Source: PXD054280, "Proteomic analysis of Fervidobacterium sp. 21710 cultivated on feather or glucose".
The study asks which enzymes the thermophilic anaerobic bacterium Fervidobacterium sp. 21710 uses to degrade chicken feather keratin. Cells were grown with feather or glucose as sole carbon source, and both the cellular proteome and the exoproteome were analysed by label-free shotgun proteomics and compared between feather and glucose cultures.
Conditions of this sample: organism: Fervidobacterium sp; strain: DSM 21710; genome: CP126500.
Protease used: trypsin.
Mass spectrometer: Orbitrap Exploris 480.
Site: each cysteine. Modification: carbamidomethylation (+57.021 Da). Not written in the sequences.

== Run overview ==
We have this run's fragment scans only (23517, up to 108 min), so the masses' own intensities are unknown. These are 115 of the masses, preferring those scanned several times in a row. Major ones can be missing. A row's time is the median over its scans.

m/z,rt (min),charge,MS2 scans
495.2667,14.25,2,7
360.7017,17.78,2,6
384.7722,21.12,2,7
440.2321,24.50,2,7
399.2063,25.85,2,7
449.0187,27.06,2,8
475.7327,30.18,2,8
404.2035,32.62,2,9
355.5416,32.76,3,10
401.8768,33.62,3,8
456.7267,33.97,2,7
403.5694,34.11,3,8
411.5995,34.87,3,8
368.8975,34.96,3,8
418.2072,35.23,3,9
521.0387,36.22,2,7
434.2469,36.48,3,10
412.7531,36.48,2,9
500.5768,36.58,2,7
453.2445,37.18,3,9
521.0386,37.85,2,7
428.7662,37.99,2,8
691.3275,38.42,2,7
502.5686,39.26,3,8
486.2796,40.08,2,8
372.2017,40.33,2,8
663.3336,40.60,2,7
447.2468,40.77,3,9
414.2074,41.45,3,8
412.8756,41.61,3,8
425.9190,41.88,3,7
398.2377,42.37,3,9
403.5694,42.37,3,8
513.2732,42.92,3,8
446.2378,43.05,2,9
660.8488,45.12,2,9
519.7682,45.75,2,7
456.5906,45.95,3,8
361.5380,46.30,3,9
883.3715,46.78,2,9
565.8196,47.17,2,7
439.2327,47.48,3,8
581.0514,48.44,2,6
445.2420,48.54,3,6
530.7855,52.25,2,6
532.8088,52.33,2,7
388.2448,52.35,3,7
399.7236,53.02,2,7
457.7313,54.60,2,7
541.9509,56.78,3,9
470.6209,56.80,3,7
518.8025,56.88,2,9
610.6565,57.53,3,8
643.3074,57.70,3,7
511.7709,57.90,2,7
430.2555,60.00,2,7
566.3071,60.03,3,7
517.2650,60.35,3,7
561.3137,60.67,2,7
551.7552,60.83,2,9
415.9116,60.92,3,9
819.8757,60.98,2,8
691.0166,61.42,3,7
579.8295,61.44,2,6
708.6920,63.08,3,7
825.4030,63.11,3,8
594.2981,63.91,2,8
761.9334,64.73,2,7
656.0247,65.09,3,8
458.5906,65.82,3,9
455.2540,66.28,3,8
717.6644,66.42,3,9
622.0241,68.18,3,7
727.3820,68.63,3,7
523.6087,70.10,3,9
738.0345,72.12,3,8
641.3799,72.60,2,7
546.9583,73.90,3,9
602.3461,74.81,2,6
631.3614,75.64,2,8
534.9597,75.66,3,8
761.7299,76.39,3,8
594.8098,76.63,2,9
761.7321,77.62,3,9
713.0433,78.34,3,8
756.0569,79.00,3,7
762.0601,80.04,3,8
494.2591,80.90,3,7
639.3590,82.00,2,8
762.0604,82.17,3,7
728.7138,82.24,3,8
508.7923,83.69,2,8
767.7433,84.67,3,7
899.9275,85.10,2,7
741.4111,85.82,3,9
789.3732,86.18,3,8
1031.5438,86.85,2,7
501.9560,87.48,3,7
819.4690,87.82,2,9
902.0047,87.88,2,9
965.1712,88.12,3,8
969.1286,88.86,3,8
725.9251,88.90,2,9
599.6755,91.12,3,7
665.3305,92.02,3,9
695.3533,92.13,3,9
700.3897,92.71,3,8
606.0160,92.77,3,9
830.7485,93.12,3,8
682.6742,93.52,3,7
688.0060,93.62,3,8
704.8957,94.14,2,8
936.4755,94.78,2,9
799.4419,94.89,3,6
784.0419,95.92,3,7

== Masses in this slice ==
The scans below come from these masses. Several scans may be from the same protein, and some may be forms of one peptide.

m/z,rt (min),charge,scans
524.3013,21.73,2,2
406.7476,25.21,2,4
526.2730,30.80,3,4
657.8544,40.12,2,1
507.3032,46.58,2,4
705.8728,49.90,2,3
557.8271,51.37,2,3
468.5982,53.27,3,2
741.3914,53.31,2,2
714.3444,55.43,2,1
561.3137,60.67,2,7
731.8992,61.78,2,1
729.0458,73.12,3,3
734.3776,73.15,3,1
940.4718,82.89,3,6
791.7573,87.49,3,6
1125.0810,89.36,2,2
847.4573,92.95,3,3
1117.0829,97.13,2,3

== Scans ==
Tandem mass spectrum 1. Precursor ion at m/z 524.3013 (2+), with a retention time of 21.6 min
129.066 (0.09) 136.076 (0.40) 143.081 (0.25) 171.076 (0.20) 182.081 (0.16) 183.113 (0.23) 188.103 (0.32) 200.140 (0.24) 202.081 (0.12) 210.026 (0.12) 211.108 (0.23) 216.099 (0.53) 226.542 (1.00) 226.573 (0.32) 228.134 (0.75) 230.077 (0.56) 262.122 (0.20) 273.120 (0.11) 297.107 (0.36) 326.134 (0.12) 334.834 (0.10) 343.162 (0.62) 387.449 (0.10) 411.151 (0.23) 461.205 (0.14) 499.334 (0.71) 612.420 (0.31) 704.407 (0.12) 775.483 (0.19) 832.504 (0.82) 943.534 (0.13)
Best match: NTGYLPVRK
Certainty: near certain
Competing matches: nothing close
Protein: a variant or close relative of Sugar ABC transporter substrate-binding protein (JM64_03595, A0A172T2I4, Fervidobacterium pennivorans)
Ions assigned:
499.334  y4
612.420  y5
775.483  y6
832.504  y7
216.099  b2
273.120  b3
188.103  a2
136.076  immonium Y

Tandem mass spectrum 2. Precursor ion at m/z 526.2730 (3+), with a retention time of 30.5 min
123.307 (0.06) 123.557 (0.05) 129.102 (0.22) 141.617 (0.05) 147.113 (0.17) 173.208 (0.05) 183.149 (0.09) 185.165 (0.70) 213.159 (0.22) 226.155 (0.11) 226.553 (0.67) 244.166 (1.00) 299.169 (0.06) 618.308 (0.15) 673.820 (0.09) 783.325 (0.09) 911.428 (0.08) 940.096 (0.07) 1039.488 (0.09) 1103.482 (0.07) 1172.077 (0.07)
Best match: IVEPLNKYM(+15.99)NDPK
Certainty: near certain
Competing matches: nothing close
Protein: Sugar ABC transporter substrate-binding protein (JM64_03595, A0A172T2I4, Fervidobacterium pennivorans)
Ions assigned:
147.113  y1
244.166  y2
911.428  y7
618.308  y10++
213.159  b2
129.102  y1-H2O
226.155  y2-H2O
673.820  y11-H2O++
185.165  a2

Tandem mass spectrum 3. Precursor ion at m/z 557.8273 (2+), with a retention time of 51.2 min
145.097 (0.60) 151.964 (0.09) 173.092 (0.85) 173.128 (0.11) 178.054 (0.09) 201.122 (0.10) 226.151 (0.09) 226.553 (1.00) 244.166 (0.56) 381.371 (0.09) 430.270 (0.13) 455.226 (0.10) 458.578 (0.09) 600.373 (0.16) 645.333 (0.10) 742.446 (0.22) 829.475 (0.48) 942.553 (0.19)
Best match: TALSAAGISVPK
Certainty: near certain
Competing matches: nothing close
Protein: a variant or close relative of Sugar ABC transporter substrate-binding protein (JM64_03595, A0A172T2I4, Fervidobacterium pennivorans)
Ions assigned:
244.166  y2
430.270  y4
600.373  y6
742.446  y8
829.475  y9
942.553  y10
173.092  b2
145.097  a2
173.128  internal LS-CO
201.122  internal LS

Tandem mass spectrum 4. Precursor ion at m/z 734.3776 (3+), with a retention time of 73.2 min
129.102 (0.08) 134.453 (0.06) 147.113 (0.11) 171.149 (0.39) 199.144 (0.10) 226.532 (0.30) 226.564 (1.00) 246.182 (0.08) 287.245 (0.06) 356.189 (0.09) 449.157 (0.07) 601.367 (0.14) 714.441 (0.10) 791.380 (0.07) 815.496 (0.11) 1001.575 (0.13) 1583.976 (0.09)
Best match: VVFWHAM(+15.99)GGAQGETLNQIVK
Certainty: very likely
Competing matches: nothing close
Protein: Sugar ABC transporter substrate-binding protein (JM64_03595, A0A172T2I4, Fervidobacterium pennivorans)
Ions assigned:
147.113  y1
246.182  y2
601.367  y5
815.496  y7
199.144  b2
129.102  y1-H2O
171.149  a2

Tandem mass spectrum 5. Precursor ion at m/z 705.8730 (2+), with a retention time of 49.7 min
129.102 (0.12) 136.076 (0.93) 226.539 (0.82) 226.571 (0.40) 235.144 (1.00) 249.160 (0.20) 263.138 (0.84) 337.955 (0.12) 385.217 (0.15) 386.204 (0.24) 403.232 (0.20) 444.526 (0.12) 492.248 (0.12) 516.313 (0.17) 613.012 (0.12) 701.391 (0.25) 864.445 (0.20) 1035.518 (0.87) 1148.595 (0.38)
Best match: VYIGNYNALQQK
Certainty: near certain
Competing matches: nothing close
Protein: a variant or close relative of Sugar ABC transporter substrate-binding protein (JM64_03595, A0A172T2I4, Fervidobacterium pennivorans)
Ions assigned:
403.232  y3
516.313  y4
701.391  y6
864.445  y7
1035.518  y9
1148.595  y10
263.138  b2
129.102  y1-H2O
385.217  y3-H2O
386.204  y3-NH3
235.144  a2
136.076  immonium Y

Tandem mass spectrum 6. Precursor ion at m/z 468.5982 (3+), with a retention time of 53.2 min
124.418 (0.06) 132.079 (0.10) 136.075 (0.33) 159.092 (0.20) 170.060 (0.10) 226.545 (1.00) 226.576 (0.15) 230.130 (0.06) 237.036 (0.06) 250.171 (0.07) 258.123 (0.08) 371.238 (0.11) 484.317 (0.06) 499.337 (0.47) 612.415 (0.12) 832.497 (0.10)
Relative to scan 1, the neutral mass is about 356.18 Da heavier. Shared peaks include scan 1's y4, y5 and y7.
Best match: WAVNTGYLPVRK
Certainty: very likely
Competing matches: nothing close
Protein: a variant or close relative of Sugar ABC transporter substrate-binding protein (JM64_03595, A0A172T2I4, Fervidobacterium pennivorans)
Ions assigned:
499.337  y4
250.171  y4++
612.415  y5
832.497  y7
258.123  b2
230.130  a2
136.075  immonium Y
159.092  immonium W

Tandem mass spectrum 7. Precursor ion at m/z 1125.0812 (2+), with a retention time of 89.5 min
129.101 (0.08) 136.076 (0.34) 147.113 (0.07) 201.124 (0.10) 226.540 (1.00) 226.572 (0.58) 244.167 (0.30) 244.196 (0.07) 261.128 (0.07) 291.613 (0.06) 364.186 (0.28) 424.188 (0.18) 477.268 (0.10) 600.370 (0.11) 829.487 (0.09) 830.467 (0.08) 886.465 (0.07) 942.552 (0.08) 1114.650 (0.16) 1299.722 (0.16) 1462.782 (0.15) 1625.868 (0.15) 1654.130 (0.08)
Compared with scan 3, this peptide measures about 1134.51 Da heavier. Recurring here: scan 3's y2, y6, y9 and y10.
Best match: SLYIM(+15.99)YYNATALSAAGISVPK
Certainty: near certain
Competing matches: nothing close
Protein: a variant or close relative of Sugar ABC transporter substrate-binding protein (JM64_03595, A0A172T2I4, Fervidobacterium pennivorans)
Ions assigned:
147.113  y1
244.167  y2
600.370  y6
829.487  y9
942.552  y10
1114.650  y12
1299.722  y14
1462.782  y15
1625.868  y16
201.124  b2
364.186  b3
477.268  b4
129.101  y1-H2O
261.128  internal IM(+15.99)
424.188  internal YIM(+15.99)
136.076  immonium Y

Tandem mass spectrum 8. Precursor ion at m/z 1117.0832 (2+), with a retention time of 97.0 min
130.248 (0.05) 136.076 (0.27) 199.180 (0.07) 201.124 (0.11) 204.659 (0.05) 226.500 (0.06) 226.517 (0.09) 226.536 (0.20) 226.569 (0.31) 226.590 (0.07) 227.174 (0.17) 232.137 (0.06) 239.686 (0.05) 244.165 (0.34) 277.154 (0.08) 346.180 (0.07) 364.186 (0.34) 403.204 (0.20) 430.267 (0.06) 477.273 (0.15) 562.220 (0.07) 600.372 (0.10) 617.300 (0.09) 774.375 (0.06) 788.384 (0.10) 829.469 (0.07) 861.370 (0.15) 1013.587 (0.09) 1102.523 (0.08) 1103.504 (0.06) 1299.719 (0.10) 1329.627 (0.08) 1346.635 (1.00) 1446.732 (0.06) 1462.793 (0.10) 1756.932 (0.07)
Against scan 7, this peptide measures about 16.00 Da lighter. Shared peaks include that scan's b2, b3, b4, y2, y6, y9, y14 and y15.
Best match: SLYIMYYNATALSAAGISVPK
Certainty: near certain
Competing matches: nothing close
Protein: a variant or close relative of Sugar ABC transporter substrate-binding protein (JM64_03595, A0A172T2I4, Fervidobacterium pennivorans)
Ions assigned:
244.165  y2
430.267  y4
600.372  y6
829.469  y9
1299.719  y14
1462.793  y15
201.124  b2
364.186  b3
477.273  b4
346.180  b3-H2O
136.076  immonium Y

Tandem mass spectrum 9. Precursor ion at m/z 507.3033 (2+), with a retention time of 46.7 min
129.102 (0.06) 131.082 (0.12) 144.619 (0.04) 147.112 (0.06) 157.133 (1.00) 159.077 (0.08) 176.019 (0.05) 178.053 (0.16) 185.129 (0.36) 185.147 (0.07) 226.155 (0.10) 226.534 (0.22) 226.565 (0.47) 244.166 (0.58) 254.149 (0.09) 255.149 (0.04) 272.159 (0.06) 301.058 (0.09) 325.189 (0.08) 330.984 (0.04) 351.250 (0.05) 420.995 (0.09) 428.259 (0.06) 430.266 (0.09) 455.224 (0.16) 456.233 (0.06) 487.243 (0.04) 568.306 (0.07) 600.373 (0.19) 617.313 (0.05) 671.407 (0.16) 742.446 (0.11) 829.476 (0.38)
Against scan 3, this peptide measures about 101.05 Da lighter. Shared peaks include scan 3's y2, y4, y6, y8 and y9.
Best match: ALSAAGISVPK
Certainty: near certain
Competing matches: nothing close
Protein: a variant or close relative of Sugar ABC transporter substrate-binding protein (JM64_03595, A0A172T2I4, Fervidobacterium pennivorans)
Ions assigned:
147.112  y1
244.166  y2
430.266  y4
600.373  y6
671.407  y7
742.446  y8
829.476  y9
185.129  b2
272.159  b3
129.102  y1-H2O
226.155  y2-H2O
254.149  b3-H2O
325.189  b4-H2O
157.133  a2
131.082  internal SA-CO
159.077  internal SA

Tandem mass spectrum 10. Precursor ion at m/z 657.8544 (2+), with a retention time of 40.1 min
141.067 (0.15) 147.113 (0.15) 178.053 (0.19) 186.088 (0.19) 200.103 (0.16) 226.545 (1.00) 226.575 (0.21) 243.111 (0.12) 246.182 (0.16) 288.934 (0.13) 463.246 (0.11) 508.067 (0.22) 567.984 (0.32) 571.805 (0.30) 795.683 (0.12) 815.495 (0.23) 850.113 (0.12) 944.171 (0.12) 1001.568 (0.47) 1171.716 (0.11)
Relative to scan 4, the neutral mass is about 886.42 Da lighter. Recurring here: scan 4's y1, y2 and y7.
Best match: GGAQGETLNQIVK
Certainty: very likely
Competing matches: nothing close
Protein: Sugar ABC transporter substrate-binding protein (JM64_03595, A0A172T2I4, Fervidobacterium pennivorans)
Ions assigned:
147.113  y1
246.182  y2
815.495  y7
1001.568  y9
186.088  b3

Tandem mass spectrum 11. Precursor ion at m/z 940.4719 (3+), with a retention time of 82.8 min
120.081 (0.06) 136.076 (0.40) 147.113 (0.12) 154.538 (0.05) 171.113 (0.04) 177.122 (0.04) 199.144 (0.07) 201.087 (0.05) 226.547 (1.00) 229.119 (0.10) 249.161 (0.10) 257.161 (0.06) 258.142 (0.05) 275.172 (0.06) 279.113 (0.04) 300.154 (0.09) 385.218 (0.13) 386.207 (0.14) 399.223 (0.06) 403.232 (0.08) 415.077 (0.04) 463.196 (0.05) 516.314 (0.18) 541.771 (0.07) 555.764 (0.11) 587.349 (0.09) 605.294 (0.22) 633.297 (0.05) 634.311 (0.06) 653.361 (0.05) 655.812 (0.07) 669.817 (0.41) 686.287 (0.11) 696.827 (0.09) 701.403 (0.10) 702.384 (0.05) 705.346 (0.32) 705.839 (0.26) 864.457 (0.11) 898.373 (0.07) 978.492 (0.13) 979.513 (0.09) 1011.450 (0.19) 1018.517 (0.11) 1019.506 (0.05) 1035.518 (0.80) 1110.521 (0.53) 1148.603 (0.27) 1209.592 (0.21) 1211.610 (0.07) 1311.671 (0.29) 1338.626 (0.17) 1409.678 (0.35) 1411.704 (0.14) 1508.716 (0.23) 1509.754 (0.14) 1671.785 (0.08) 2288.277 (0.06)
Against scan 5, the neutral mass is about 1408.66 Da heavier. The peaks in common include that scan's y3, y4, y6, y7, y9 and y10. Shifted by that mass: that scan's b2 to 1671.785 (b15 here).
Best match: AFNESHPDIVVEAVYIGNYNALQQK
Certainty: near certain
Competing matches: nothing close
Protein: a variant or close relative of Sugar ABC transporter substrate-binding protein (JM64_03595, A0A172T2I4, Fervidobacterium pennivorans)
Ions assigned:
147.113  y1
275.172  y2
403.232  y3
516.314  y4
587.349  y5
701.403  y6
864.457  y7
978.492  y8
1035.518  y9
1148.603  y10
1311.671  y11
686.287  b6
898.373  b8
1011.450  b9
1110.521  b10
555.764  b10++
1209.592  b11
605.294  b11++
1338.626  b12
669.817  b12++
1409.678  b13
705.346  b13++
1508.716  b14
1671.785  b15
257.161  y2-H2O
258.142  y2-NH3
385.218  y3-H2O
386.207  y3-NH3
696.827  b13-NH3++
171.113  internal AV
199.144  internal VV
201.087  internal EA
229.119  internal DI
300.154  internal VEA
399.223  internal VVEA
463.196  internal NYNA
120.081  immonium F
136.076  immonium Y

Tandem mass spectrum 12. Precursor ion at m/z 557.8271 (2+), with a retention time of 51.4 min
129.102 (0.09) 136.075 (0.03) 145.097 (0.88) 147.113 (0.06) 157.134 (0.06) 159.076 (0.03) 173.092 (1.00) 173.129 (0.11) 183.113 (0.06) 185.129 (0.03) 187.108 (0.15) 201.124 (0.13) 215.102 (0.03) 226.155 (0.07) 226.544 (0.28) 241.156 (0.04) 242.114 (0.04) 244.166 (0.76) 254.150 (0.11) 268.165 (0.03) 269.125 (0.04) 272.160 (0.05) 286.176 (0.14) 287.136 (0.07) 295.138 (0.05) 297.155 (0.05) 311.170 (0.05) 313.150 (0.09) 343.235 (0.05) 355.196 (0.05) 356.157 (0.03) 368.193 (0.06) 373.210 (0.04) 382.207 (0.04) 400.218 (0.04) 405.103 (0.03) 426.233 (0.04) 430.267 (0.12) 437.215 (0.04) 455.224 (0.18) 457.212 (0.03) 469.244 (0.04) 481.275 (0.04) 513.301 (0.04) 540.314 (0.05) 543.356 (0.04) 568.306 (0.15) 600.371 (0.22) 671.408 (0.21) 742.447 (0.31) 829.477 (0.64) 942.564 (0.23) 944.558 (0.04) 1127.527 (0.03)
Same precursor as scan 3 and at about the same time. The peaks in common include that scan's b2, y2, y4, y6, y8, y9 and y10.
Best match: TALSAAGISVPK
Certainty: near certain
Competing matches: nothing close
Protein: a variant or close relative of Sugar ABC transporter substrate-binding protein (JM64_03595, A0A172T2I4, Fervidobacterium pennivorans)
Ions assigned:
147.113  y1
244.166  y2
343.235  y3
430.267  y4
543.356  y5
600.371  y6
671.408  y7
742.447  y8
829.477  y9
942.564  y10
173.092  b2
286.176  b3
373.210  b4
129.102  y1-H2O
226.155  y2-H2O
268.165  b3-H2O
355.196  b4-H2O
426.233  b5-H2O
145.097  a2
157.134  internal AL-CO
159.076  internal SA
173.129  internal LS-CO
183.113  internal LS-H2O
185.129  internal AL
187.108  internal SV
201.124  internal LS
254.150  internal ALS-H2O
272.160  internal ALS
287.136  internal SAAG

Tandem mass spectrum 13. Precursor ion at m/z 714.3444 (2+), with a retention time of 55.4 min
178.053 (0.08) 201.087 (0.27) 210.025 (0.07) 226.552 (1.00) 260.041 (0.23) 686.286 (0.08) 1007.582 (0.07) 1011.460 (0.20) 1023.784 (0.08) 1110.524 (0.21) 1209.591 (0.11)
Compared with scan 11, this peptide measures about 1391.72 Da lighter. The peaks in common include that scan's b6, b9, b10 and b11.
Best match: AFNESHPDIVVEA
Certainty: very likely
Competing matches: nothing close
Protein: Sugar ABC transporter substrate-binding protein (JM64_03595, A0A172T2I4, Fervidobacterium pennivorans)
Ions assigned:
686.286  b6
1011.460  b9
1110.524  b10
1209.591  b11
201.087  y2-H2O

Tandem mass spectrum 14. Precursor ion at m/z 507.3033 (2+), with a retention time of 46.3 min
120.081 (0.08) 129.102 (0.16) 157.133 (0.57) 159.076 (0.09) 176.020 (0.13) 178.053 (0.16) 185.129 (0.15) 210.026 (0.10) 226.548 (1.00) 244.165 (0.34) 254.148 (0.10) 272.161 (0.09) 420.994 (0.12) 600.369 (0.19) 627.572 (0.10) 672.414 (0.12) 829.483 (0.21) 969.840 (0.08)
Same precursor as scan 9 and at about the same time. The peaks in common include that scan's b2, b3, y2, y6 and y9.
Best match: ALSAAGISVPK
Certainty: very likely
Competing matches: nothing close
Protein: a variant or close relative of Sugar ABC transporter substrate-binding protein (JM64_03595, A0A172T2I4, Fervidobacterium pennivorans)
Ions assigned:
244.165  y2
600.369  y6
829.483  y9
185.129  b2
272.161  b3
129.102  y1-H2O
254.148  b3-H2O
157.133  a2
159.076  internal SA

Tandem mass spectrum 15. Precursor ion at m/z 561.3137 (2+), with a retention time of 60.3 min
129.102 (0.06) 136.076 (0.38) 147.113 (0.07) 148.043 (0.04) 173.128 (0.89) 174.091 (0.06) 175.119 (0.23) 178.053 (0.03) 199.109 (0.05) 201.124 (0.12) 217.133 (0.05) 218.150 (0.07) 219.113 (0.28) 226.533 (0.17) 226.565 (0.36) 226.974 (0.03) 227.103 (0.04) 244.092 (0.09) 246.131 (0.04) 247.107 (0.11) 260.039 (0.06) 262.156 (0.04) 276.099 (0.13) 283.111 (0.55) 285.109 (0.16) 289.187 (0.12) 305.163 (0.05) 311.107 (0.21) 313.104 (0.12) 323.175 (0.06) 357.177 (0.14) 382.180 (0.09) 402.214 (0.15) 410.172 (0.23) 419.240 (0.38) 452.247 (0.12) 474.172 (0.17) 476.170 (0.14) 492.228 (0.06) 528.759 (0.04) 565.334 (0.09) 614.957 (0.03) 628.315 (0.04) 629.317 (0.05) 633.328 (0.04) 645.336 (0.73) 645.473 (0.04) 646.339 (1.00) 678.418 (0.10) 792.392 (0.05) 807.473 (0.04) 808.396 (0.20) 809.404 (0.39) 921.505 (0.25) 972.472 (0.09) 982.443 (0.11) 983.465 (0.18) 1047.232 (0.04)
Best match: SINELLYAAK
Certainty: near certain
Competing matches: nothing close
Protein: a variant or close relative of Sugar ABC transporter substrate-binding protein (JM64_03595, A0A172T2I4, Fervidobacterium pennivorans)
Ions assigned:
147.113  y1
218.150  y2
289.187  y3
452.247  y4
565.334  y5
678.418  y6
921.505  y8
201.124  b2
129.102  y1-H2O
173.128  a2
357.177  internal INE
136.076  immonium Y
Probable co-eluting peptide: M(+15.99)YYPEPFR/2 at m/z 559.75, with y1 175.119, b2 311.107, y3 419.240, b3 474.172, y5 645.336, y6 808.396

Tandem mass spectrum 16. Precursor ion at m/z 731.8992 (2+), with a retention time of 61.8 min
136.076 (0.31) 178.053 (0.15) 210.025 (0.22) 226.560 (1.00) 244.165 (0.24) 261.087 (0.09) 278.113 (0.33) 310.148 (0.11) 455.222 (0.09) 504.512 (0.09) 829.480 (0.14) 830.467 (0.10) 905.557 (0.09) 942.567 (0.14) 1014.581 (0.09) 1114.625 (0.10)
Relative to scan 3, this peptide measures about 348.14 Da heavier. Recurring here: scan 3's y2, y9 and y10.
Best match: YNATALSAAGISVPK
Certainty: very likely
Competing matches: nothing close
Protein: a variant or close relative of Sugar ABC transporter substrate-binding protein (JM64_03595, A0A172T2I4, Fervidobacterium pennivorans)
Ions assigned:
244.165  y2
829.480  y9
942.567  y10
1114.625  y12
278.113  b2
261.087  b2-NH3
136.076  immonium Y

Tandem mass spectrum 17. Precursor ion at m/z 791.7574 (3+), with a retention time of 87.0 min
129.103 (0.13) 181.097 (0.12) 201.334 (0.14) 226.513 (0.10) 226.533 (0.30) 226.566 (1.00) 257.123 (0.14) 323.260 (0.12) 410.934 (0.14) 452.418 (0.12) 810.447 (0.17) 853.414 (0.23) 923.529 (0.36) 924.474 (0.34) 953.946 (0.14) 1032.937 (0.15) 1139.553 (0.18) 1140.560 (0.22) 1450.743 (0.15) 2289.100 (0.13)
Best match: LLAGAQAGQLPTISQAYANWTAK
Certainty: toss-up
Competing matches: nothing close
Protein: Sugar ABC transporter substrate-binding protein (JM64_03595, A0A172T2I4, Fervidobacterium pennivorans), if the peptide is right
Ions assigned:
853.414  y7
924.474  y8
1139.553  y10
1450.743  y13
810.447  b9
923.529  b10
129.103  y1-H2O
257.123  internal GAQ
1140.560  y10 isotope

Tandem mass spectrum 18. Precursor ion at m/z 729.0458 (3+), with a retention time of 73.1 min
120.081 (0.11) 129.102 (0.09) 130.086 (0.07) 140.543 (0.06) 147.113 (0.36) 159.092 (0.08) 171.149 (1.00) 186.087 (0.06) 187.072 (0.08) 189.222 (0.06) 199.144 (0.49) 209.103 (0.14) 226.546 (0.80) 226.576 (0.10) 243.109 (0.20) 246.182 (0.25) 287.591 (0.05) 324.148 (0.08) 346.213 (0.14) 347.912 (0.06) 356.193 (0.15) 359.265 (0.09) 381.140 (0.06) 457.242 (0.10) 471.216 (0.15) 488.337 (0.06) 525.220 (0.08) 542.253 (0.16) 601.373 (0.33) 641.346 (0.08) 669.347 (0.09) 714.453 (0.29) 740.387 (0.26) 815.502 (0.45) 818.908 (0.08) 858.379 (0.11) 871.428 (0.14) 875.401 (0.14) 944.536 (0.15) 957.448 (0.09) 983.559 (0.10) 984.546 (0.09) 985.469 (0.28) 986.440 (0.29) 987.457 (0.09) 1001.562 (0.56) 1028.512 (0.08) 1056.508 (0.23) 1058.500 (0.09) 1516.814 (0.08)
Relative to scan 4, the neutral mass is about 16.00 Da lighter. The peaks in common include scan 4's b2, y1, y2, y5 and y7.
Best match: VVFWHAMGGAQGETLNQIVK
Certainty: near certain
Competing matches: nothing close
Protein: Sugar ABC transporter substrate-binding protein (JM64_03595, A0A172T2I4, Fervidobacterium pennivorans)
Ions assigned:
147.113  y1
246.182  y2
359.265  y3
601.373  y5
714.453  y6
815.502  y7
944.536  y8
1001.562  y9
199.144  b2
346.213  b3
669.347  b5
740.387  b6
871.428  b7
985.469  b9
1056.508  b10
129.102  y1-H2O
130.086  y1-NH3
983.559  y9-H2O
984.546  y9-NH3
818.908  y16-NH3++
171.149  a2
1028.512  a10
186.087  internal QG
187.072  internal GE
209.103  internal HA
243.109  internal NQ
324.148  internal WH
356.193  internal LNQ
457.242  internal TLNQ
471.216  internal FWH
542.253  internal FWHA
120.081  immonium F
159.092  immonium W

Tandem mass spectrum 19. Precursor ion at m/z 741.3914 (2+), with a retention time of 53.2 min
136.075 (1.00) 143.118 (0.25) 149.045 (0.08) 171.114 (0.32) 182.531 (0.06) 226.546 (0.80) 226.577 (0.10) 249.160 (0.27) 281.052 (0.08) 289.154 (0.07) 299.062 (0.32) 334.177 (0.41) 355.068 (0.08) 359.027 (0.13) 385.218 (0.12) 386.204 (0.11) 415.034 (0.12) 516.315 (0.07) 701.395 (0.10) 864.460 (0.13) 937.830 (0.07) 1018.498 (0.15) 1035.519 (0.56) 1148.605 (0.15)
Compared with scan 5, the neutral mass is about 71.04 Da heavier. The peaks in common include that scan's y4, y6, y7, y9 and y10. Moved by the same mass: that scan's b2 to 334.177 (b3 here).
Best match: AVYIGNYNALQQK
Certainty: near certain
Competing matches: nothing close
Protein: a variant or close relative of Sugar ABC transporter substrate-binding protein (JM64_03595, A0A172T2I4, Fervidobacterium pennivorans)
Ions assigned:
516.315  y4
701.395  y6
864.460  y7
1035.519  y9
1148.605  y10
171.114  b2
334.177  b3
385.218  y3-H2O
386.204  y3-NH3
1018.498  y9-NH3
143.118  a2
136.075  immonium Y

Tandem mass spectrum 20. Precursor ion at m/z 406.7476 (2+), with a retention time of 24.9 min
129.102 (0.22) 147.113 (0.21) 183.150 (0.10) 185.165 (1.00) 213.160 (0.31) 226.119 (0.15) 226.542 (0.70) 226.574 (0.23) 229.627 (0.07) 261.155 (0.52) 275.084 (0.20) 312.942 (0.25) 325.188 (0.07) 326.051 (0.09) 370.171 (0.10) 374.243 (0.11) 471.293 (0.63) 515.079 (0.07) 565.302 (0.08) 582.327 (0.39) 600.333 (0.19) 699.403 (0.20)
Best match: IVEPLNK
Certainty: near certain
Competing matches: nothing close
Protein: Sugar ABC transporter substrate-binding protein (JM64_03595, A0A172T2I4, Fervidobacterium pennivorans)
Ions assigned:
147.113  y1
261.155  y2
374.243  y3
471.293  y4
600.333  y5
699.403  y6
213.160  b2
129.102  y1-H2O
582.327  y5-H2O
185.165  a2
325.188  internal PLN

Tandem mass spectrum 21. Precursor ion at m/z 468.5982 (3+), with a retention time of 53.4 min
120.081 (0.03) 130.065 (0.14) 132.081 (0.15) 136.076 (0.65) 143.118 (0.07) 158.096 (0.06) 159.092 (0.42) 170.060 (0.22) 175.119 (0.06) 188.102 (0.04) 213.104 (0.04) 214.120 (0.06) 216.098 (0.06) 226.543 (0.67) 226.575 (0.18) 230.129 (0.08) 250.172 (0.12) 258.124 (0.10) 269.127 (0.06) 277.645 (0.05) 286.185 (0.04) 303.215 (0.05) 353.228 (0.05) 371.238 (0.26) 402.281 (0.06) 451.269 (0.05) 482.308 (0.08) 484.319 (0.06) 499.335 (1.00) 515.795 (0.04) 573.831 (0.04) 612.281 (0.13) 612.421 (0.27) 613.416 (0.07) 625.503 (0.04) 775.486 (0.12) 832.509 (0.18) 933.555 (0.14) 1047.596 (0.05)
Same precursor as scan 6 and at about the same time. The peaks in common include scan 6's b2, y4, y4++, y5 and y7.
Best match: WAVNTGYLPVRK
Certainty: near certain
Competing matches: nothing close
Protein: a variant or close relative of Sugar ABC transporter substrate-binding protein (JM64_03595, A0A172T2I4, Fervidobacterium pennivorans)
Ions assigned:
303.215  y2
402.281  y3
499.335  y4
250.172  y4++
612.421  y5
775.486  y6
832.509  y7
933.555  y8
1047.596  y9
573.831  y10++
258.124  b2
286.185  y2-NH3
482.308  y4-NH3
515.795  y9-NH3++
612.281  b6-NH3
230.129  a2
188.102  internal NT-CO
214.120  internal VN
216.098  internal NT
353.228  internal PVR
136.076  immonium Y
159.092  immonium W

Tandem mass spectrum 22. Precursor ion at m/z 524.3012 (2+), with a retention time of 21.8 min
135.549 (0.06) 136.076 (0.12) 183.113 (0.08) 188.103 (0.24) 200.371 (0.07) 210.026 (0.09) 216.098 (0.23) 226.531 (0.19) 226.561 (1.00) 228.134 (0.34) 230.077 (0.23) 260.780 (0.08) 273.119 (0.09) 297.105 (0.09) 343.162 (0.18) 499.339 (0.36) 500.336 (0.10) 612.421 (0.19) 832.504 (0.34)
Same precursor as scan 1 and at about the same time. Recurring here: scan 1's b2, b3, y4, y5 and y7.
Best match: NTGYLPVRK
Certainty: near certain
Competing matches: nothing close
Protein: a variant or close relative of Sugar ABC transporter substrate-binding protein (JM64_03595, A0A172T2I4, Fervidobacterium pennivorans)
Ions assigned:
499.339  y4
612.421  y5
832.504  y7
216.098  b2
273.119  b3
188.103  a2
136.076  immonium Y

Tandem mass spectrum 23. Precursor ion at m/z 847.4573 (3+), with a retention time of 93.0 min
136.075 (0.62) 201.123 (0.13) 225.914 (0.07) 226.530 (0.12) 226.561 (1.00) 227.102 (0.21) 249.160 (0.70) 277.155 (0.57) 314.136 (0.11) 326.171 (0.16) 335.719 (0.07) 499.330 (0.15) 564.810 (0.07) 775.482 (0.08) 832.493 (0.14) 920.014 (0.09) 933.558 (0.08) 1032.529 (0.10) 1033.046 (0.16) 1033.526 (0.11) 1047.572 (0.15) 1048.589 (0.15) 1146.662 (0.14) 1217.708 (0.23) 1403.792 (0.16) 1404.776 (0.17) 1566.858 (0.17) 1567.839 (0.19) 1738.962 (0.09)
Against scan 21, this peptide measures about 1136.58 Da heavier. Shared peaks include that scan's y4, y6, y7 and y8.
Best match: YLISPEVTAYWAVNTGYLPVRK
Certainty: near certain
Competing matches: nothing close
Protein: a variant or close relative of Sugar ABC transporter substrate-binding protein (JM64_03595, A0A172T2I4, Fervidobacterium pennivorans)
Ions assigned:
499.330  y4
775.482  y6
832.493  y7
933.558  y8
1146.662  y10
1217.708  y11
1403.792  y12
1566.858  y13
1738.962  y15
1032.529  y18++
277.155  b2
249.160  a2
201.123  internal IS
227.102  internal PE
314.136  internal SPE
326.171  internal PEV
136.075  immonium Y

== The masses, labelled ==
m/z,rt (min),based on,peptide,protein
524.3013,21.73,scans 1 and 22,NTGYLPVRK,a variant or close relative of Sugar ABC transporter substrate-binding protein (A0A172T2I4)
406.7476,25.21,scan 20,IVEPLNK,Sugar ABC transporter substrate-binding protein (A0A172T2I4)
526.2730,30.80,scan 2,IVEPLNKYM(+15.99)NDPK,Sugar ABC transporter substrate-binding protein (A0A172T2I4)
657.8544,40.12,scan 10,GGAQGETLNQIVK,Sugar ABC transporter substrate-binding protein (A0A172T2I4)
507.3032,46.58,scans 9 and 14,ALSAAGISVPK,a variant or close relative of Sugar ABC transporter substrate-binding protein (A0A172T2I4)
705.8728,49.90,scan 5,VYIGNYNALQQK,a variant or close relative of Sugar ABC transporter substrate-binding protein (A0A172T2I4)
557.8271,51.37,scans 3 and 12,TALSAAGISVPK,a variant or close relative of Sugar ABC transporter substrate-binding protein (A0A172T2I4)
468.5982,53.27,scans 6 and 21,WAVNTGYLPVRK,a variant or close relative of Sugar ABC transporter substrate-binding protein (A0A172T2I4)
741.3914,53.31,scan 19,AVYIGNYNALQQK,a variant or close relative of Sugar ABC transporter substrate-binding protein (A0A172T2I4)
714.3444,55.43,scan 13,AFNESHPDIVVEA,Sugar ABC transporter substrate-binding protein (A0A172T2I4)
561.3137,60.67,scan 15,SINELLYAAK,a variant or close relative of Sugar ABC transporter substrate-binding protein (A0A172T2I4)
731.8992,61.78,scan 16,YNATALSAAGISVPK,a variant or close relative of Sugar ABC transporter substrate-binding protein (A0A172T2I4)
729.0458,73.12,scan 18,VVFWHAMGGAQGETLNQIVK,Sugar ABC transporter substrate-binding protein (A0A172T2I4)
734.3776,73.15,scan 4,VVFWHAM(+15.99)GGAQGETLNQIVK,Sugar ABC transporter substrate-binding protein (A0A172T2I4)
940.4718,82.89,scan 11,AFNESHPDIVVEAVYIGNYNALQQK,a variant or close relative of Sugar ABC transporter substrate-binding protein (A0A172T2I4)
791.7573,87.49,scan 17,LLAGAQAGQLPTISQAYANWTAK (uncertain),"Sugar ABC transporter substrate-binding protein (A0A172T2I4), if the peptide is right"
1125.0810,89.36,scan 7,SLYIM(+15.99)YYNATALSAAGISVPK,a variant or close relative of Sugar ABC transporter substrate-binding protein (A0A172T2I4)
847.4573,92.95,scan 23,YLISPEVTAYWAVNTGYLPVRK,a variant or close relative of Sugar ABC transporter substrate-binding protein (A0A172T2I4)
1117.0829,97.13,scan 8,SLYIMYYNATALSAAGISVPK,a variant or close relative of Sugar ABC transporter substrate-binding protein (A0A172T2I4)

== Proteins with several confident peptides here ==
- Scans 1, 2, 3, 4, 5, 6, 7, 8, 9, 10, 11, 12, 13, 14, 15, 16, 18, 19, 20, 21, 22 and 23: 16 peptides of Sugar ABC transporter substrate-binding protein (JM64_03595, A0A172T2I4, Fervidobacterium pennivorans) or of its close relatives. Scan 17 may belong here too.